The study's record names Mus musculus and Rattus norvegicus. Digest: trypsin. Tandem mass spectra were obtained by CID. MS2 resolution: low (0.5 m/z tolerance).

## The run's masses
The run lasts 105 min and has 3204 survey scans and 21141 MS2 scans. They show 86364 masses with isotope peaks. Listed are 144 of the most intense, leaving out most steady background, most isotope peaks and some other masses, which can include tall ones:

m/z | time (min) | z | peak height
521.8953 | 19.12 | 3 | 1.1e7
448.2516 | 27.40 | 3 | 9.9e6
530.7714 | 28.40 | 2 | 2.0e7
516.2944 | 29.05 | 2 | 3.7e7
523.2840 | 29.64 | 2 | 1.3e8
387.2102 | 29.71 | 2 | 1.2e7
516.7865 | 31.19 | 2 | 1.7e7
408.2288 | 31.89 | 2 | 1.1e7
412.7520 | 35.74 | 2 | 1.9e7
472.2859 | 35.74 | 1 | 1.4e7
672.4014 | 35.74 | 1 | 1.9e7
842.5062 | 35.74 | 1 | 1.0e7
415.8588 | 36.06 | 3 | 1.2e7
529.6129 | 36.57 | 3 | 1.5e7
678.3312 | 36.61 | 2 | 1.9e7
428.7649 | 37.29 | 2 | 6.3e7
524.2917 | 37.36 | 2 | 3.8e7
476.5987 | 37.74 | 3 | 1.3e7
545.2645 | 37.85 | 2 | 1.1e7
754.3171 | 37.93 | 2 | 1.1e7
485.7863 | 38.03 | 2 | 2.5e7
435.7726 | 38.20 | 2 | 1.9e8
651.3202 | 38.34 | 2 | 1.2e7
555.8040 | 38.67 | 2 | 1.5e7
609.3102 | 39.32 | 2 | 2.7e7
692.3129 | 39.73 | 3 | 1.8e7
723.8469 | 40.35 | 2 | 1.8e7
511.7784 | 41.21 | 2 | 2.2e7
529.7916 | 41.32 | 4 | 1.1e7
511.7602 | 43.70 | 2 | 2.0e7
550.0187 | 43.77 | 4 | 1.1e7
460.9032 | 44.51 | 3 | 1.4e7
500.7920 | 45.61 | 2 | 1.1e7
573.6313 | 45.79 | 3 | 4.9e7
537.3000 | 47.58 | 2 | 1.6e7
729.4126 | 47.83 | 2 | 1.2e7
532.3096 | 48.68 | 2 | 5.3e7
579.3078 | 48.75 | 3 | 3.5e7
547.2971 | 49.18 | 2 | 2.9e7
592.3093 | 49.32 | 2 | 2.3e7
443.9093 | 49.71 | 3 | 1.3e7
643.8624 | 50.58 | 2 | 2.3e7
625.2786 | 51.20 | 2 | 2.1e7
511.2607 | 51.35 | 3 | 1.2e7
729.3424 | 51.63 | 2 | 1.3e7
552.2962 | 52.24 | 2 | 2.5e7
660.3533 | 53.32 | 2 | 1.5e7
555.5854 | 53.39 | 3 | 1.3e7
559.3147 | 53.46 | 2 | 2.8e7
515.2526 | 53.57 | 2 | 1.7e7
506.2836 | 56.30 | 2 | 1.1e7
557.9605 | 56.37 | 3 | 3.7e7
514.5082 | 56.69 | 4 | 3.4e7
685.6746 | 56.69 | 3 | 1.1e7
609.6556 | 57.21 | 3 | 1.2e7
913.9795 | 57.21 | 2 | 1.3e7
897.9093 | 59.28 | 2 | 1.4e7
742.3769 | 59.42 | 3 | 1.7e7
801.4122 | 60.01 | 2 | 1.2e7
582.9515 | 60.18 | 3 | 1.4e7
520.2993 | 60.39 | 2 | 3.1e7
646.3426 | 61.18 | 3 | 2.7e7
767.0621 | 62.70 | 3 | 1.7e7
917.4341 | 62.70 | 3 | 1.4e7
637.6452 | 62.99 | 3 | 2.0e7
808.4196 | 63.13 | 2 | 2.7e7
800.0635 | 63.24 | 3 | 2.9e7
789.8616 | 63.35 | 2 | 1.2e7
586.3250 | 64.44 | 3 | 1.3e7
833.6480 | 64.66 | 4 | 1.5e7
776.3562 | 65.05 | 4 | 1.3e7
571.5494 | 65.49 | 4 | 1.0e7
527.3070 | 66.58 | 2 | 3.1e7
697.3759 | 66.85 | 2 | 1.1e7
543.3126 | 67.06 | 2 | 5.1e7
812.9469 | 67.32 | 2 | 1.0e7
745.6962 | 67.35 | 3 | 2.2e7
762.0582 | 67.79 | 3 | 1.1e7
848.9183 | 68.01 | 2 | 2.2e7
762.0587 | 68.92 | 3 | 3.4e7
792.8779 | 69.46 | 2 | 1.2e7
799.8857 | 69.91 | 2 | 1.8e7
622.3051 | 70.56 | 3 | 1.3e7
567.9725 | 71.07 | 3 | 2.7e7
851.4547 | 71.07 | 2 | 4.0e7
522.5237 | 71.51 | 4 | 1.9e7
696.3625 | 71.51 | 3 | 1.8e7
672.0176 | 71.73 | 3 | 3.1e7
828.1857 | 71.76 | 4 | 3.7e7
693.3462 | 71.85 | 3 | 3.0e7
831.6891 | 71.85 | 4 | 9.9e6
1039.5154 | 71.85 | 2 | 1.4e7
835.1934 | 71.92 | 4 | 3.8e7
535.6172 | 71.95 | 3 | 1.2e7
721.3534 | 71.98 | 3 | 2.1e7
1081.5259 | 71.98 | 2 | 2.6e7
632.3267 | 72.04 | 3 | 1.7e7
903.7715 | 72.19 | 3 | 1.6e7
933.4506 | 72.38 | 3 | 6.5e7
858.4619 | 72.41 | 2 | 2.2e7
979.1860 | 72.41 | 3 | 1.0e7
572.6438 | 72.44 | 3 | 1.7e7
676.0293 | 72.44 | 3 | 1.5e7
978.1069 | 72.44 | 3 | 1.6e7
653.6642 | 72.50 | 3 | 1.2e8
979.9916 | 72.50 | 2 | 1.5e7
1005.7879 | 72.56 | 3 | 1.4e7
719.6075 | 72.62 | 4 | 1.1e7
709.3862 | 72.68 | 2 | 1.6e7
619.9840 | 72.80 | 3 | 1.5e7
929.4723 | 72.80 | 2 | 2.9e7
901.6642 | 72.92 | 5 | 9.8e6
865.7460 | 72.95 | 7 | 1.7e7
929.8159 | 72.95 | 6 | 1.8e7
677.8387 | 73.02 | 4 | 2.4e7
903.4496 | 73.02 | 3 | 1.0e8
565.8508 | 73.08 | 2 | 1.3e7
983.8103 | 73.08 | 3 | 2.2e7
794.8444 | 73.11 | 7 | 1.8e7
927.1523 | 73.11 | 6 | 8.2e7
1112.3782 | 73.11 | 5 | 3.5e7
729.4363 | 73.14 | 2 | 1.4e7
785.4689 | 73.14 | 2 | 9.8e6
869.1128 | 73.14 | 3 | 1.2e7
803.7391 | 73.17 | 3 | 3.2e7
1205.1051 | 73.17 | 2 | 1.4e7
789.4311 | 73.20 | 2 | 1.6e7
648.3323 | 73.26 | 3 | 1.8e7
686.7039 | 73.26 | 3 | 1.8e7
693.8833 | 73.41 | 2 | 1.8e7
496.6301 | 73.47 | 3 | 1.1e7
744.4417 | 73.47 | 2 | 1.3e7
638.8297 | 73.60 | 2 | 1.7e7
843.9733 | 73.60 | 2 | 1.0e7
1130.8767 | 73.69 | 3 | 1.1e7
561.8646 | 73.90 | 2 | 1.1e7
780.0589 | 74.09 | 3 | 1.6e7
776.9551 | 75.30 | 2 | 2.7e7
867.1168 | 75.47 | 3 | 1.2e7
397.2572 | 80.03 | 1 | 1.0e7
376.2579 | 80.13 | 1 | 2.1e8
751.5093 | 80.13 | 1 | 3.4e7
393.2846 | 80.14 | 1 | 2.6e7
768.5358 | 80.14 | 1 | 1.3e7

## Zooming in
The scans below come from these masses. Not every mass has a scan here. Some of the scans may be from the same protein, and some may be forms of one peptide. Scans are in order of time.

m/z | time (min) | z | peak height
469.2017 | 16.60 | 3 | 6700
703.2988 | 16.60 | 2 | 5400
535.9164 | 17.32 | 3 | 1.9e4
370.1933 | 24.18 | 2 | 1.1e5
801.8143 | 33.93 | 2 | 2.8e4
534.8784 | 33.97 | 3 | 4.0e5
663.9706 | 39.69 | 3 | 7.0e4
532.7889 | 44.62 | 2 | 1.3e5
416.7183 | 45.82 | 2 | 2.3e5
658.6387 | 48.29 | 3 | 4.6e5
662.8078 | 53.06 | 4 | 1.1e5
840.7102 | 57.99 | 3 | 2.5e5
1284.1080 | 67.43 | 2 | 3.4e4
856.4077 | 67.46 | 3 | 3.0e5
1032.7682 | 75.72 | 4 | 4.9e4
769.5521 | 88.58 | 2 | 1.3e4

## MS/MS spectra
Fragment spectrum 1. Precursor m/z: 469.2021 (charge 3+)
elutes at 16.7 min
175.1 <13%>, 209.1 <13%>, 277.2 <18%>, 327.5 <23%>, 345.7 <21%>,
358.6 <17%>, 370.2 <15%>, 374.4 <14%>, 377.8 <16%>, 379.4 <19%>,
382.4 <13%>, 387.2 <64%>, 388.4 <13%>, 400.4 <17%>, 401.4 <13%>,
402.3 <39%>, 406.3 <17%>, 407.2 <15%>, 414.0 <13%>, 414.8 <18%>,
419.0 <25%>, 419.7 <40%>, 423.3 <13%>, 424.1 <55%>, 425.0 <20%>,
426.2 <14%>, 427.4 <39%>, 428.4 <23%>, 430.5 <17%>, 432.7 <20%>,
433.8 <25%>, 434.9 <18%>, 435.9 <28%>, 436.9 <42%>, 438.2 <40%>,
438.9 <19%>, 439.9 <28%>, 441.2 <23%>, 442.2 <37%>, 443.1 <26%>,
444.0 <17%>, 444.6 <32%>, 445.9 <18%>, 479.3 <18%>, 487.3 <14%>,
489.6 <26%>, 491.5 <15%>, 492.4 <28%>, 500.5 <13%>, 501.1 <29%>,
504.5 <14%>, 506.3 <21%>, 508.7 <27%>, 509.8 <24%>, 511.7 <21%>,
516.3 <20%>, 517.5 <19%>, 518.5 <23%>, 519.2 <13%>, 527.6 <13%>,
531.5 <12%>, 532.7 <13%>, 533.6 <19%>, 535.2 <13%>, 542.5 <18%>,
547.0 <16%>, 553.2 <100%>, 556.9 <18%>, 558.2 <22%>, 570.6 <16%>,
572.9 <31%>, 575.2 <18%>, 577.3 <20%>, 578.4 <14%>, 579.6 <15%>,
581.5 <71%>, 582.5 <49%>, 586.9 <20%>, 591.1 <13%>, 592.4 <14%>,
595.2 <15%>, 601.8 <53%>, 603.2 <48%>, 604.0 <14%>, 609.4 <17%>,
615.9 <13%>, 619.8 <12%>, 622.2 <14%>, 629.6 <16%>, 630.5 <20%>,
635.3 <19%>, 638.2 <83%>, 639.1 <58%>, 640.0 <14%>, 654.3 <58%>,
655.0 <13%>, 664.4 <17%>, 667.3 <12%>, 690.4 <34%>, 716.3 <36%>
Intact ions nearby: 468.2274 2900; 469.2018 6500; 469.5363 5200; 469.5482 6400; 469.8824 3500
Matched peaks: y1 at 175.1, y3 at 387.2, y4 at 516.3, y5 at 603.2, y6 at 690.4, y6++ at 345.7, y7++ at 427.4, y8++ at 491.5, b2 at 209.1, b5 at 553.2, b6 at 716.3, b7++ at 402.3, y3 M+1 at 388.4
Plausible peptides:
- HAESQYSSEPDR | 99%
From: a variant or close relative of Regulating synaptic membrane exocytosis protein 1 (Rims1, Q99NE5)

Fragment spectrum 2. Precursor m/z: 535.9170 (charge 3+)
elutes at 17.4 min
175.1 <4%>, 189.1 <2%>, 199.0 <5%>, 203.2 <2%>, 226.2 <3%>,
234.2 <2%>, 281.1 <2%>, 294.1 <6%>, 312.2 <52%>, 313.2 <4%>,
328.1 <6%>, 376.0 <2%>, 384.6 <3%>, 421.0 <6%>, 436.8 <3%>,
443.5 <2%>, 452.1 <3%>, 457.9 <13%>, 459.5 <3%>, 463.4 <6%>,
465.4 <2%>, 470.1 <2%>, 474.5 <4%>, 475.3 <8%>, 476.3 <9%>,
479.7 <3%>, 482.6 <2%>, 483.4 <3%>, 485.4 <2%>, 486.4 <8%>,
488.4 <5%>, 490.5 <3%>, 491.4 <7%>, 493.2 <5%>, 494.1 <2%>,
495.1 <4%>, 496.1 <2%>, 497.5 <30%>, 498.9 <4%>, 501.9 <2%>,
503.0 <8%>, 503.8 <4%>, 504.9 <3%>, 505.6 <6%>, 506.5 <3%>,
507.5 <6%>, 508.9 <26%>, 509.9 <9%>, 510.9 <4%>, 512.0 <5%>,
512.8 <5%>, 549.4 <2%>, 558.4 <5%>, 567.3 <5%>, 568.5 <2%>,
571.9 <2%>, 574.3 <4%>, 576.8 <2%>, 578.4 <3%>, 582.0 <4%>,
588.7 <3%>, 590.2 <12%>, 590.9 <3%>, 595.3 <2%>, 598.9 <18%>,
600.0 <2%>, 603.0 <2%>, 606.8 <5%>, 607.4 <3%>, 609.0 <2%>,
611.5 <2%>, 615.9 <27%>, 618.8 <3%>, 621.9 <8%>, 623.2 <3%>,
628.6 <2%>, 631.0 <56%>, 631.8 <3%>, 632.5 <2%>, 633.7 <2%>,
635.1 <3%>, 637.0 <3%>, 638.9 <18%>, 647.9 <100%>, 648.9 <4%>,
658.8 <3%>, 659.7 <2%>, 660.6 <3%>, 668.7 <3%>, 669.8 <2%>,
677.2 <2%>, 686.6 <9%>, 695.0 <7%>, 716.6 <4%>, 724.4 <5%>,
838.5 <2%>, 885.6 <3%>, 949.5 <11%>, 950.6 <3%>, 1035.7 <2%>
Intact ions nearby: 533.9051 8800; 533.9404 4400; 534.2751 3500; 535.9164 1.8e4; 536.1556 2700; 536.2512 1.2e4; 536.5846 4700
Matched peaks: y1 at 175.1, y2 at 312.2, y4 at 574.3, y11++ at 631.0, y13+++ at 497.5, b8 at 838.5, b11++ at 590.2, b12++ at 647.9, y11-H2O++ at 621.9, y12-H2O++ at 686.6, b12-H2O++ at 638.9, a2 at 189.1
Plausible peptides:
- DTEPKPGLHGM[+15.9949]DHR | 95%
From: IQ motif and SEC7 domain-containing protein 1 (Iqsec1, Q8R0S2)

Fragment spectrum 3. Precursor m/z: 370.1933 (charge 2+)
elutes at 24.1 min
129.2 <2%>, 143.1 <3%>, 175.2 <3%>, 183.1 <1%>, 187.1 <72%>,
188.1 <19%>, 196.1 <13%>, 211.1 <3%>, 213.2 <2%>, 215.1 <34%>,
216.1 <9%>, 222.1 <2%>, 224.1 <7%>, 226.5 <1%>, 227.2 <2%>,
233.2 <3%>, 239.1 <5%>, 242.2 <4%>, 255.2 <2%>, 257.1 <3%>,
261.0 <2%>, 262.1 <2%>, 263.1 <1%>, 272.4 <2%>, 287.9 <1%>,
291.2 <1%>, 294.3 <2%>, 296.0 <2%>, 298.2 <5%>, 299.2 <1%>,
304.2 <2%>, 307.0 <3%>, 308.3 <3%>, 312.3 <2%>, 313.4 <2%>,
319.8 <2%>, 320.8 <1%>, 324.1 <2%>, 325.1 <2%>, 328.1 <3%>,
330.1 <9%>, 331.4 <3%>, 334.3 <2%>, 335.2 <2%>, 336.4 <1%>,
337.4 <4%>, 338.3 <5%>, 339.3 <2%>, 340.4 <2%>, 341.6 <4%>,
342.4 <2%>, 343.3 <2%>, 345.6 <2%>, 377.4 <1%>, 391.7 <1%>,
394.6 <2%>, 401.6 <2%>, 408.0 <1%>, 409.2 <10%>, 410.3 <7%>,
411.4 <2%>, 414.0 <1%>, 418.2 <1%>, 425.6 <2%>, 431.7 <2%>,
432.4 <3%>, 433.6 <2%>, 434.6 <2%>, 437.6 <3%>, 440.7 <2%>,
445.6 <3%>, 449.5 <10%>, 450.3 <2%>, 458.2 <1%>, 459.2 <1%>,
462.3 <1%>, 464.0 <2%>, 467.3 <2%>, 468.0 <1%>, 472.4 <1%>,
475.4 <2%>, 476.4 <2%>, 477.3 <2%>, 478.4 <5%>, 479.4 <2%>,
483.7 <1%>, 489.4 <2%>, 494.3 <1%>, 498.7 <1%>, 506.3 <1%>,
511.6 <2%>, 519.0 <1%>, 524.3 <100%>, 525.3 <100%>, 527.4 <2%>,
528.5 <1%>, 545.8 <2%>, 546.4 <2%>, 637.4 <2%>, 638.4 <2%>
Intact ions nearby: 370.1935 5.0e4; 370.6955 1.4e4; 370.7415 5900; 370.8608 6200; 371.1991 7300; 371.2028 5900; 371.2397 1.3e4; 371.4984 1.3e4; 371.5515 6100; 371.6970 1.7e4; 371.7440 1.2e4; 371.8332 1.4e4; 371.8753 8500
Matched peaks: no assignments
Plausible peptides: not identified

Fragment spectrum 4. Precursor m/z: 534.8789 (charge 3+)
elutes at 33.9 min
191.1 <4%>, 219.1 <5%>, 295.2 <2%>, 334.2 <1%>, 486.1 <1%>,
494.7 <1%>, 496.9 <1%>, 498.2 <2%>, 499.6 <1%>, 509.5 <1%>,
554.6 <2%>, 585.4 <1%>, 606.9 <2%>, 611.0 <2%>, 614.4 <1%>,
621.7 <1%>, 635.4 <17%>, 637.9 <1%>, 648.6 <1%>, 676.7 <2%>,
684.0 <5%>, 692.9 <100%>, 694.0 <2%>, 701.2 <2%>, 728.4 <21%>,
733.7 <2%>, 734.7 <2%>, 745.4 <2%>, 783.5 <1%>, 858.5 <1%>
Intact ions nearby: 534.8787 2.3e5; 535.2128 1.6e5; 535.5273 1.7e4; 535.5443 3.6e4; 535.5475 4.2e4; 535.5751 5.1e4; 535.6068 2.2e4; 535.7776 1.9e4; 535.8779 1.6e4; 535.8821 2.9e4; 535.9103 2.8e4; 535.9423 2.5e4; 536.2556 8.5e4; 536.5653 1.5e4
Matched peaks: y9++ at 606.9, y11++ at 692.9, y12++ at 728.4, b2 at 219.1, y11-H2O++ at 684.0, a2 at 191.1
Plausible peptides:
- FADGC[+57.0215]GHLC[+57.0215]SYC[+57.0215]R | 99%
From: Regulating synaptic membrane exocytosis protein 1 (Rims1, Q99NE5)

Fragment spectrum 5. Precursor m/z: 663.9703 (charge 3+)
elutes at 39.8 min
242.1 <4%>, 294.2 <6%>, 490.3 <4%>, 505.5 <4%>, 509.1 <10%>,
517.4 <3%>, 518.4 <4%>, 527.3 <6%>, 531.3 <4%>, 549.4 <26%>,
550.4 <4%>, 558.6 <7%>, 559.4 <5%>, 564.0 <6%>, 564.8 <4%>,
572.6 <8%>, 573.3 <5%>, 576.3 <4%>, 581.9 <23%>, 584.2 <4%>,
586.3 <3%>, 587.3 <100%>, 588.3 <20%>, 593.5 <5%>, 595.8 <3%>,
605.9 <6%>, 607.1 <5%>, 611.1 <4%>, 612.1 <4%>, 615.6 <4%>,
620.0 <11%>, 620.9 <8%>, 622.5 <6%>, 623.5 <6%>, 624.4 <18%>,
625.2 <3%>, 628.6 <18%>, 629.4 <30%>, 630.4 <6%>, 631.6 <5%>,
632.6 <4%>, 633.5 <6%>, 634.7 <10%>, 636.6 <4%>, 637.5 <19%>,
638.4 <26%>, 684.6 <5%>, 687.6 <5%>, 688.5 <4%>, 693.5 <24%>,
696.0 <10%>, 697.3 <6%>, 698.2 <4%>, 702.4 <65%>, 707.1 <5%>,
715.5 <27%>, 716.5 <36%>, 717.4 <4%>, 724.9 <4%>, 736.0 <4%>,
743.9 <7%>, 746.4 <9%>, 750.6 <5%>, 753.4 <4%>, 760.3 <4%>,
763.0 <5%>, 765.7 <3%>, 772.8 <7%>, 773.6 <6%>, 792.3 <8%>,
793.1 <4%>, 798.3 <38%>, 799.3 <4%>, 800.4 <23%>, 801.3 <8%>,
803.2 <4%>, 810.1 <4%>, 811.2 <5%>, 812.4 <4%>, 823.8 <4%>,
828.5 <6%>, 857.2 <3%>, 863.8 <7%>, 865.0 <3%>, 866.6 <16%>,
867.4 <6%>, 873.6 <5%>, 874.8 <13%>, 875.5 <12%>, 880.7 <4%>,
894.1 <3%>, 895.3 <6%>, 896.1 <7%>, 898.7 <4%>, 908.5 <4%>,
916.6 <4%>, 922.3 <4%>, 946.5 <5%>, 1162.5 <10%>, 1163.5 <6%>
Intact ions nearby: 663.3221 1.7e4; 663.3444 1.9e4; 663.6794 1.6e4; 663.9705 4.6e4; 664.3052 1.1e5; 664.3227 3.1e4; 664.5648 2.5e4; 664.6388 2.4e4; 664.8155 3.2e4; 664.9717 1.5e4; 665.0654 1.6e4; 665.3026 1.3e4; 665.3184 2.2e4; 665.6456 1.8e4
Matched peaks: y4 at 490.3, y5 at 587.3, y7 at 828.5, b8 at 946.5, b10 at 1162.5, b10++ at 581.9, b11++ at 638.4, b12++ at 702.4, b12-H2O++ at 693.5, b11-H2O++ or y16-H2O+++ at 629.4, y6 or y12++ at 715.5, y5 M+1 at 588.3, b10 M+1 at 1163.5
Plausible peptides:
- SAEC[+57.0215]LHM[+15.9949]TSELQPSLDR | 99%
From: Regulating synaptic membrane exocytosis protein 1 (Rims1, Q99NE5)

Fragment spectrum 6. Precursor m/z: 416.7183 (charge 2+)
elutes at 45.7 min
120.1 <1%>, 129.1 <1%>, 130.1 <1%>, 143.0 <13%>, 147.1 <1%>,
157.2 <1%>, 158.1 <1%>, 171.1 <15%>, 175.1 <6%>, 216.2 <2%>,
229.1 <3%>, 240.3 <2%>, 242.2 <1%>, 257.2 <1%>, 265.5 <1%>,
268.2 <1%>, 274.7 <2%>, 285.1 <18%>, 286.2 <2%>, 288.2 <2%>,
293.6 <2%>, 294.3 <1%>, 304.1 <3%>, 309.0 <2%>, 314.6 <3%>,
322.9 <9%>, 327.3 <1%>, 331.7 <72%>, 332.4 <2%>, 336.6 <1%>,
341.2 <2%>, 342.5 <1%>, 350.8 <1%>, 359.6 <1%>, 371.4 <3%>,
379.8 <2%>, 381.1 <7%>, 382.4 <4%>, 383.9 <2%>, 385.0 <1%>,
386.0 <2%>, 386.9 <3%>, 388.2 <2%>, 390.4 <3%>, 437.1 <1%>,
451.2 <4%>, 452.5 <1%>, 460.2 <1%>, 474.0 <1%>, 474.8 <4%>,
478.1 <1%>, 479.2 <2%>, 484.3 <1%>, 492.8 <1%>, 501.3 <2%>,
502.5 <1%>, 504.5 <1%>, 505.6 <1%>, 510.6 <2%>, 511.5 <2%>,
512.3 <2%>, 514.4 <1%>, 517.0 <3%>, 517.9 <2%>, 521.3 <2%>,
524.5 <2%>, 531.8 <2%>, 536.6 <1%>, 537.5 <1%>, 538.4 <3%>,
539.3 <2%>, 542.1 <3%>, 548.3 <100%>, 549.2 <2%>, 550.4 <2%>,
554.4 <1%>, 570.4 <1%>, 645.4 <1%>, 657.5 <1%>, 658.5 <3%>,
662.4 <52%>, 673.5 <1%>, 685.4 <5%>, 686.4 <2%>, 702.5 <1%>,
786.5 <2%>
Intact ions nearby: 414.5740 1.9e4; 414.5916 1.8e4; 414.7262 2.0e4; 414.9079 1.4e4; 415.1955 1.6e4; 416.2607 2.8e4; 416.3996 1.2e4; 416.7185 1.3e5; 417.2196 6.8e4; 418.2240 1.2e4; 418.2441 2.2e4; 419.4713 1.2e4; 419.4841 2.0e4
Matched peaks: y1 at 175.1, y2 at 304.1, y3 at 451.2, y4 at 548.3, y4++ at 274.7, y5 at 662.4, y5++ at 331.7, b2 at 171.1, b3 at 285.1, y5-H2O++ at 322.9, a2 at 143.0, a5 at 501.3, y4 M+1 at 549.2
Plausible peptides:
- GLNPFER | 99%
From: Glutamate receptor ionotropic, delta-2 (Grid2, Q61625)

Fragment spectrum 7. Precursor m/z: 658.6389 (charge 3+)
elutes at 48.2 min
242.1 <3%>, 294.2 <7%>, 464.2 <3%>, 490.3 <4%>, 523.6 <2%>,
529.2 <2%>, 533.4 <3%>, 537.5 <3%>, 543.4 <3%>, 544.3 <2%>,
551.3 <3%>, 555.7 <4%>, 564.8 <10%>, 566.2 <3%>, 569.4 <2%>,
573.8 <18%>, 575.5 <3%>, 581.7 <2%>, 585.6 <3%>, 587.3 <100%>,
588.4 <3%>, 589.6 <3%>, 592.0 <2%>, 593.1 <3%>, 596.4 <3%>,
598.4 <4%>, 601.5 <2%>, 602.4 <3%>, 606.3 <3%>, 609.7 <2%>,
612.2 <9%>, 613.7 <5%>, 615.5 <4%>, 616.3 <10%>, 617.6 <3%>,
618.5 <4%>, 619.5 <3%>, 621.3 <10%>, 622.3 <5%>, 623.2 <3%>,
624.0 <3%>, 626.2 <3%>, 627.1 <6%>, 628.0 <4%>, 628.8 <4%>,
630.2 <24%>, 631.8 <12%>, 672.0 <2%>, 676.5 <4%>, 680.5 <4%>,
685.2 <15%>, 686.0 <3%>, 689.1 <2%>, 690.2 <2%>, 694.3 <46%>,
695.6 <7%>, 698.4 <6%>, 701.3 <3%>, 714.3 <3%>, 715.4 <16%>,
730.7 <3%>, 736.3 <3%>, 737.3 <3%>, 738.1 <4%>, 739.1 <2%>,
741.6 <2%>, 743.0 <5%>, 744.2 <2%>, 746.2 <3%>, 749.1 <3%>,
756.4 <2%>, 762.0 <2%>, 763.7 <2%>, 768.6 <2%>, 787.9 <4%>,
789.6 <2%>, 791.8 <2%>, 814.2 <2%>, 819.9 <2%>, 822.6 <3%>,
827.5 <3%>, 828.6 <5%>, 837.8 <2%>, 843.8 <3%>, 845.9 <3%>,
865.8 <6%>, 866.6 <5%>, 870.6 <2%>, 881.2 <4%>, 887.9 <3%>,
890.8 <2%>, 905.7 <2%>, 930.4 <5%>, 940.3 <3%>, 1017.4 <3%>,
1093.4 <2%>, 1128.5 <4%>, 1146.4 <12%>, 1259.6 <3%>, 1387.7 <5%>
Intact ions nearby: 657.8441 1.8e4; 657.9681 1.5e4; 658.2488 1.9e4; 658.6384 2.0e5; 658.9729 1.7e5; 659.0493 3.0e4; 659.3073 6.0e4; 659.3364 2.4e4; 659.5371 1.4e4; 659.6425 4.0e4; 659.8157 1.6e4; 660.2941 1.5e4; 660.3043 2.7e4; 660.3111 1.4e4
Compared with scan 5, this peptide measures about 15.99 Da lighter. Recurring here: that scan's y4, y5 and y7. Shifted by that mass, divided by the ion's charge: that scan's b8 to 930.4, b10 to 1146.4, b12++ to 694.3.
Matched peaks: y4 at 490.3, y5 at 587.3, y6 at 715.4, y7 at 828.6, b8 at 930.4, b9 at 1017.4, b10 at 1146.4, b11 at 1259.6, b12 at 1387.7, b12++ at 694.3, b11-H2O++ at 621.3, b12-H2O++ at 685.2, y5 M+1 at 588.4
Plausible peptides:
- SAEC[+57.0215]LHMTSELQPSLDR | 99%
From: Regulating synaptic membrane exocytosis protein 1 (Rims1, Q99NE5)

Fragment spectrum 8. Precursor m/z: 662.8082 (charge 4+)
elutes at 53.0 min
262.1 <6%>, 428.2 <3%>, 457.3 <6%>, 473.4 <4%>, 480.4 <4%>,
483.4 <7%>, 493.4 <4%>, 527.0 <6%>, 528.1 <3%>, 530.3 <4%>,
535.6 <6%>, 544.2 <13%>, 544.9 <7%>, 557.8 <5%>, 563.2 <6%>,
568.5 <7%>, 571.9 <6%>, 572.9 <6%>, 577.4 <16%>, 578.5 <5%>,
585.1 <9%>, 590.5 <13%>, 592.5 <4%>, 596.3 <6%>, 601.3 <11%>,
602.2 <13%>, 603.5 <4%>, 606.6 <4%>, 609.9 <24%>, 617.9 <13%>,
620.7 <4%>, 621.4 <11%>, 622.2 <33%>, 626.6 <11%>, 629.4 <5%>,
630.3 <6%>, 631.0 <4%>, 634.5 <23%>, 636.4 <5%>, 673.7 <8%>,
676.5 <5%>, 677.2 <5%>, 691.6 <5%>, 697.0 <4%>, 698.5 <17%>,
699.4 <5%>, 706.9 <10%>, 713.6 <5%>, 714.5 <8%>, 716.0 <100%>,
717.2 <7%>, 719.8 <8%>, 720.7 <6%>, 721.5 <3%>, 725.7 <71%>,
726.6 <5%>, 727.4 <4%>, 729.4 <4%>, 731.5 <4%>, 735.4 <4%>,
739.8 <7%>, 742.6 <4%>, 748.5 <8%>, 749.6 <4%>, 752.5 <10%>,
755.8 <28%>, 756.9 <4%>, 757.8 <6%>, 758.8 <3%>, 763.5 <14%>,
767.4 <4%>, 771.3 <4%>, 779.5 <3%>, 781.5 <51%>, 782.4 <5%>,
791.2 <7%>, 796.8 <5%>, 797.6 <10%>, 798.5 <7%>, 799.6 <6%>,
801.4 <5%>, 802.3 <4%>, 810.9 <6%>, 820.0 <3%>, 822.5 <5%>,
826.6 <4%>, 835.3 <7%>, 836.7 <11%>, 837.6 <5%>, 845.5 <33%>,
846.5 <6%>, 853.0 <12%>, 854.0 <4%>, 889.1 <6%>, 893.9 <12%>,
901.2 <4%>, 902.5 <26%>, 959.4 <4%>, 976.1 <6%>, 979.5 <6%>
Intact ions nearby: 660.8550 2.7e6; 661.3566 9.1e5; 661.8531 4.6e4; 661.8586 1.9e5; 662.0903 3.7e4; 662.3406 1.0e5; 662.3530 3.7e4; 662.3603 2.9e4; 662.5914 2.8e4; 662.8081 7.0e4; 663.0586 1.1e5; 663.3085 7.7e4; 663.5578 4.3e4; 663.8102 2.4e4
Matched peaks: y5 at 621.4, y10++ at 577.4, y11++ at 634.5, y12++ at 716.0, y13++ at 781.5, y15++ at 902.5, y15+++ at 602.2, b4 at 457.3, b6 at 698.5, b10++ at 609.9, b12++ at 748.5, y12-H2O++ at 706.9, y14-H2O++ at 836.7, b7 or y14++ at 845.5, b6 M+1 at 699.4
Plausible peptides:
- KQAEQLFNQMYNPAHNIEDDSR | 99%
From: ELKS/RAB6-interacting/CAST family member 2 (Erc2, Q3UHT7)

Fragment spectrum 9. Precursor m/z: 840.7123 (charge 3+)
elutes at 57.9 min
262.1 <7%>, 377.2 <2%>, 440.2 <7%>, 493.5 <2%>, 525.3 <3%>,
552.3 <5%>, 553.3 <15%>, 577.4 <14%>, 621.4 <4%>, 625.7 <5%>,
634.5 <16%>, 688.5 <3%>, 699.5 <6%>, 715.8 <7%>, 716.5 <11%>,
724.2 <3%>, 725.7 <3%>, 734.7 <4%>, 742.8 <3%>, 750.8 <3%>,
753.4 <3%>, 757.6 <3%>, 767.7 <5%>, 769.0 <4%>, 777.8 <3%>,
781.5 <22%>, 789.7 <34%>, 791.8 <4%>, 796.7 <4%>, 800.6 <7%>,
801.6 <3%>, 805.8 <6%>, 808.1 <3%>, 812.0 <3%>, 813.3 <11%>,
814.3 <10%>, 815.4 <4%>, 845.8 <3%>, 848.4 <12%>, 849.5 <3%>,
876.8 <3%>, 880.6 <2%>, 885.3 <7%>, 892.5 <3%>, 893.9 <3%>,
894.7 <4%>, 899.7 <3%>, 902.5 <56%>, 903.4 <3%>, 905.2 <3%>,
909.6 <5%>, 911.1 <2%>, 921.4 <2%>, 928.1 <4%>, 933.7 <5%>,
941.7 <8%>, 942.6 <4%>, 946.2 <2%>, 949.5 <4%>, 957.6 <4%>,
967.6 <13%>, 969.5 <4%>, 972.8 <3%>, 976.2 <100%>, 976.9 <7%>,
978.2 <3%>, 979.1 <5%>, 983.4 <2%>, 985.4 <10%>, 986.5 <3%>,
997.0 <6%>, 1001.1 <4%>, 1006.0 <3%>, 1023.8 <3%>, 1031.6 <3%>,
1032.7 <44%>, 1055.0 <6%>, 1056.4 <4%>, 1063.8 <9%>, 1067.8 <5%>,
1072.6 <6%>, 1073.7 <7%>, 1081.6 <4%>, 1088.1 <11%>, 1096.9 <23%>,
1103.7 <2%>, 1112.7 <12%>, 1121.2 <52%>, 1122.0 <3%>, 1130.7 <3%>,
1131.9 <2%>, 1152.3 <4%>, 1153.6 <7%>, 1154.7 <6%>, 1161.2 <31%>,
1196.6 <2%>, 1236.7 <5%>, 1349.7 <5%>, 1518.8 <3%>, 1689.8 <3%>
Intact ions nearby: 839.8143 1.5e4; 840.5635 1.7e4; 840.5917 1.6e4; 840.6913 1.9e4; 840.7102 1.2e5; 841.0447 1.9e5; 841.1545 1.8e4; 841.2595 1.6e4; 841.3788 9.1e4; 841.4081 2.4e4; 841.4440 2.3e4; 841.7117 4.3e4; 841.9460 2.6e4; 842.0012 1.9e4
Relative to scan 8, this peptide measures about 128.09 Da lighter. The peaks in common include that scan's y5, y10++, y11++, y12++, y13++ and y15++.
Matched peaks: y2 at 262.1, y3 at 377.2, y5 at 621.4, y7 at 848.4, y8 at 985.4, y9 at 1056.4, y10 at 1153.6, y10++ at 577.4, y11++ at 634.5, y12++ at 715.8, y13++ at 781.5, y14 at 1689.8, y15++ at 902.5, y16++ at 976.2, y17++ at 1032.7, y18++ at 1096.9, y19++ at 1161.2, y20++ at 1196.6, b4-NH3 at 440.2, b5-H2O at 552.3, b5-NH3 at 553.3, b7-H2O at 813.3, b16-H2O++ at 941.7, b19-H2O++ at 1121.2, b18-H2O++ or b18-NH3++ at 1063.8, y7 M+1 at 849.5, y8 M+1 at 986.5
Plausible peptides:
- QAEQLFNQMYNPAHNIEDDSR | 99%
From: ELKS/RAB6-interacting/CAST family member 2 (Erc2, Q3UHT7)

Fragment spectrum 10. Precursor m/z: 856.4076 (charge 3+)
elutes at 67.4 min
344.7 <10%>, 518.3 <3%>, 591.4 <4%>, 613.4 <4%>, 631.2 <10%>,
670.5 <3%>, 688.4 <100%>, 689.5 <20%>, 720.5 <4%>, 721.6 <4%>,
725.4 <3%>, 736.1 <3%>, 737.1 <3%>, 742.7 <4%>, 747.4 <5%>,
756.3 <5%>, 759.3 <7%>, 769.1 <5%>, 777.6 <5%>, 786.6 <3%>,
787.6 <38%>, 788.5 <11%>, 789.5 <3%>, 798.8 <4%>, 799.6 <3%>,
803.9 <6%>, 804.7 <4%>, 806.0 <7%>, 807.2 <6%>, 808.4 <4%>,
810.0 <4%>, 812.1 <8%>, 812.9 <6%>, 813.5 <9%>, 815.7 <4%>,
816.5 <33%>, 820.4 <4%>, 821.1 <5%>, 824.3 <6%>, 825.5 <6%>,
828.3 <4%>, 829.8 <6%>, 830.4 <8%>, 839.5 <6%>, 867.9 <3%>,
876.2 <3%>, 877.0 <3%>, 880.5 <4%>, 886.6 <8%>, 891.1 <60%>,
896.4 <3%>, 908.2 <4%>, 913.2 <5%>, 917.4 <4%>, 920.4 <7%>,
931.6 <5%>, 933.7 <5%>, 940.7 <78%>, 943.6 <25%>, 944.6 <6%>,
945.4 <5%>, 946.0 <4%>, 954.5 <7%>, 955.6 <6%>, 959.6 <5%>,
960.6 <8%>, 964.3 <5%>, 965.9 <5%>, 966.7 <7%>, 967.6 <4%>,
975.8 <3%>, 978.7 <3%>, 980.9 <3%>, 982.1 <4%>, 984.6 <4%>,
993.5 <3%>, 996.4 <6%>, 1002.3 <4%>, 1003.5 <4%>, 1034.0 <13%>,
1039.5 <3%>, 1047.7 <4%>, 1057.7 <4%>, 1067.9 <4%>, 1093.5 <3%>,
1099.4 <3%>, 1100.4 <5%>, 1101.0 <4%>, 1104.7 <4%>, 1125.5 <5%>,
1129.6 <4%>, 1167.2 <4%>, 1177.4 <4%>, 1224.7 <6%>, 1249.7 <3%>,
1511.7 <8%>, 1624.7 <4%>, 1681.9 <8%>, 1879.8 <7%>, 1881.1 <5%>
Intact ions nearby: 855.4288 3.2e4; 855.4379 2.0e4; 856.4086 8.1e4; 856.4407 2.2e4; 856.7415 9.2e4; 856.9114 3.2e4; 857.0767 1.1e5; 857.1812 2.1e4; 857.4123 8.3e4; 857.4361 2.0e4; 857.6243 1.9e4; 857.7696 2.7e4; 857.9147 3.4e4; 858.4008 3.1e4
Matched peaks: y5 at 591.4, y6 at 688.4, y6++ at 344.7, y7 at 787.6, y8 at 886.6, y9 at 943.6, y15++ at 786.6, b5 at 518.3, b6 at 631.2, b9 at 996.4, b10 at 1125.5, b11 at 1224.7, b14 at 1511.7, b15 at 1624.7, b16 at 1681.9, b17++ at 891.1, b18 at 1879.8, b18++ at 940.7, y6 M+1 at 689.5, y7 M+1 at 788.5, y9 M+1 at 944.6
Plausible peptides:
- ISDSDISDYEVDDGIGVVPPVGYR | 99%
From: Regulating synaptic membrane exocytosis protein 1 (Rims1, Q99NE5)

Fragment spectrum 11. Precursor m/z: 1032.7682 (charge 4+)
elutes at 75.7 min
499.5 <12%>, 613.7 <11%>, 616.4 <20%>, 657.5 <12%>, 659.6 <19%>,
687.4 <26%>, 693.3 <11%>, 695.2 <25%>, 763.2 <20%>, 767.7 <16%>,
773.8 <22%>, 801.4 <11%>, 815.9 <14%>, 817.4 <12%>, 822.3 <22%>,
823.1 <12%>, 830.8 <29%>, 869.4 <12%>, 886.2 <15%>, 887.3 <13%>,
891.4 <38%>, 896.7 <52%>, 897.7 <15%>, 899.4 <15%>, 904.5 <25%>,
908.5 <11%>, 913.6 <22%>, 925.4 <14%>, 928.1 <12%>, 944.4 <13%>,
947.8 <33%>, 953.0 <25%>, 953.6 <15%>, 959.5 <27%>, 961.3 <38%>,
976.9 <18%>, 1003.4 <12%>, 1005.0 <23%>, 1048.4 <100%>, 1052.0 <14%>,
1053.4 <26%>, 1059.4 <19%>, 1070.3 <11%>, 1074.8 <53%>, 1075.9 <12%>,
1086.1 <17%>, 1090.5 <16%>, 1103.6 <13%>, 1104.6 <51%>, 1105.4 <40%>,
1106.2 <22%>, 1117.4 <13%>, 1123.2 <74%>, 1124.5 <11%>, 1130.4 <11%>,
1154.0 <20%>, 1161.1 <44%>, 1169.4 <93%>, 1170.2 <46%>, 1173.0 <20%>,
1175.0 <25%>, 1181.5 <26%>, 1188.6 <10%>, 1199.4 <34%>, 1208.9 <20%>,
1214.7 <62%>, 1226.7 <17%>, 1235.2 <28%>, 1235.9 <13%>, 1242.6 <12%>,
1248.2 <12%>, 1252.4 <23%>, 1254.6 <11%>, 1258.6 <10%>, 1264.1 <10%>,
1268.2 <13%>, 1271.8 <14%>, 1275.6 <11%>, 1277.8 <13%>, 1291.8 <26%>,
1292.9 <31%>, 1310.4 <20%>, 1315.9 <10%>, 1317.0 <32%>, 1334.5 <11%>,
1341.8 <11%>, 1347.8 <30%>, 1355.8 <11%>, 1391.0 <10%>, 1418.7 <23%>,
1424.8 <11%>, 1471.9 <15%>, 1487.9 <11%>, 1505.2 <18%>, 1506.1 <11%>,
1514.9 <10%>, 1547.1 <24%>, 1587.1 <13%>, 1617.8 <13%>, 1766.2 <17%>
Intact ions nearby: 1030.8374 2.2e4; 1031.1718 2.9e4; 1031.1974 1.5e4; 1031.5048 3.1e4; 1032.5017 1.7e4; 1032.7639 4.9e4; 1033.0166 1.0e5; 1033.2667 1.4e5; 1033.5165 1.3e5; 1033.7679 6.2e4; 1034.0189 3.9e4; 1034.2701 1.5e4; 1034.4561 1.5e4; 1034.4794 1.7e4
Matched peaks: y5 at 616.4, y6 at 687.4, y8 at 913.6, y11 at 1226.7, y12 at 1341.8, y14 at 1617.8, y15++ at 891.4, y16++ at 947.8, y18++ at 1048.4, y19++ at 1104.6, y20++ at 1169.4, y22++ at 1291.8, y23++ at 1355.8, y30+++ at 1161.1, y31+++ at 1214.7, b7 at 763.2, b10 at 1103.6, b12 at 1347.8, b13 at 1418.7, b15++ at 830.8, b16++ at 896.7, b17++ at 961.3
Plausible peptides:
- ISSSLC[+57.0215]DPKDPFAQNMEISNLYIYDTVLLLANAFHK | 99%
From: Glutamate receptor ionotropic, delta-2 (Grid2, Q61625)

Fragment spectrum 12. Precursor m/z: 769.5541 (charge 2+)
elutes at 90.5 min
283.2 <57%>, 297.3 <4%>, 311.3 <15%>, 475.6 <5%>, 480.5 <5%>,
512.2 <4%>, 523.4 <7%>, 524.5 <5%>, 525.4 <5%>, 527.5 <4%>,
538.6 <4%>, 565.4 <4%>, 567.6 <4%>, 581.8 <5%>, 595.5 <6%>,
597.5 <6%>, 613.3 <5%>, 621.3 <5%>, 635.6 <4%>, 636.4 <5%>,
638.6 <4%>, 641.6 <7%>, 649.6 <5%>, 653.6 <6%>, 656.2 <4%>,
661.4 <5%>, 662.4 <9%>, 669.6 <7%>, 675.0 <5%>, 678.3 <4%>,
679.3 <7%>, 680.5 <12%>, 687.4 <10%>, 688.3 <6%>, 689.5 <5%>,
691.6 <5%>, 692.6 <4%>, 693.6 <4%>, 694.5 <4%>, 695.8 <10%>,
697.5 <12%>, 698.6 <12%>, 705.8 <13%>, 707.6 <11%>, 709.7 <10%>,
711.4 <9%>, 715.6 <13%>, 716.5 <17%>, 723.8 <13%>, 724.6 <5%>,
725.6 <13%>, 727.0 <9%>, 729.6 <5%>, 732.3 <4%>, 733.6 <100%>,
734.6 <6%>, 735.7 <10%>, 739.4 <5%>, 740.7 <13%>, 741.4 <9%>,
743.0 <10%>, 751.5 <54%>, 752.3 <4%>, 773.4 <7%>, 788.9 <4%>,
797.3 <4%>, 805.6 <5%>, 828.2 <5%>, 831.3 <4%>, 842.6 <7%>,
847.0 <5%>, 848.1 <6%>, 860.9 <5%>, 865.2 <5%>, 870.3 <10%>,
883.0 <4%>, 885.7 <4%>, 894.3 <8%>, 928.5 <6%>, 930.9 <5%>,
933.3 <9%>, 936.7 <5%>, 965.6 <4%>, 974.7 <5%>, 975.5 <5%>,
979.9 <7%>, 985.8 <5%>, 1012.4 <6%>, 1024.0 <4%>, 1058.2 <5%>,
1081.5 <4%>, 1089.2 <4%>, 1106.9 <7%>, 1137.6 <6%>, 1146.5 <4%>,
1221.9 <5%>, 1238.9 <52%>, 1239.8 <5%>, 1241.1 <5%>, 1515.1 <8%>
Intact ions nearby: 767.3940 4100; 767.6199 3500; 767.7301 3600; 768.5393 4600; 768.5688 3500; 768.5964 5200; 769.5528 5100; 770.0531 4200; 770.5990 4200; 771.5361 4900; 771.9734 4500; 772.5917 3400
Matched peaks: no assignments
Plausible peptides: not identified

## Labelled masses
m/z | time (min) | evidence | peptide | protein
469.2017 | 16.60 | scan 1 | HAESQYSSEPDR | a variant or close relative of Rims1
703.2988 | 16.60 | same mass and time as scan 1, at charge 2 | HAESQYSSEPDR | a variant or close relative of Rims1
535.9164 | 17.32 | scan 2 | DTEPKPGLHGM[+15.9949]DHR | Iqsec1
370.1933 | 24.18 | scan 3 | not assigned | -
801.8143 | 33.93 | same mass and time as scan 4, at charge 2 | FADGC[+57.0215]GHLC[+57.0215]SYC[+57.0215]R | Rims1
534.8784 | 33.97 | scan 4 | FADGC[+57.0215]GHLC[+57.0215]SYC[+57.0215]R | Rims1
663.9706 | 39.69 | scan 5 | SAEC[+57.0215]LHM[+15.9949]TSELQPSLDR | Rims1
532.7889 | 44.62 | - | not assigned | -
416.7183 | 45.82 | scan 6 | GLNPFER | Grid2
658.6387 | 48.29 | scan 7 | SAEC[+57.0215]LHMTSELQPSLDR | Rims1
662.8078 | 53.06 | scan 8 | KQAEQLFNQMYNPAHNIEDDSR | Erc2
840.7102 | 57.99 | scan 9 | QAEQLFNQMYNPAHNIEDDSR | Erc2
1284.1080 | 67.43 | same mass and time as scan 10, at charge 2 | ISDSDISDYEVDDGIGVVPPVGYR | Rims1
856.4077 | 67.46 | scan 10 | ISDSDISDYEVDDGIGVVPPVGYR | Rims1
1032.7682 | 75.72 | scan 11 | ISSSLC[+57.0215]DPKDPFAQNMEISNLYIYDTVLLLANAFHK | Grid2
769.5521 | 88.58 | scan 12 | not assigned | -

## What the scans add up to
- Scans 1, 4, 5, 7 and 10: 4 peptides of Regulating synaptic membrane exocytosis protein 1 (Rims1, Q99NE5) or of its close relatives.
- Scans 6 and 11: 2 peptides of Glutamate receptor ionotropic, delta-2 (Grid2, Q61625). These scans cover residues 305-340 and 695-701 of its 1007 residues.
- Scans 8 and 9: 2 peptides of ELKS/RAB6-interacting/CAST family member 2 (Erc2, Q3UHT7). These scans cover residues 695-716 of its 977 residues.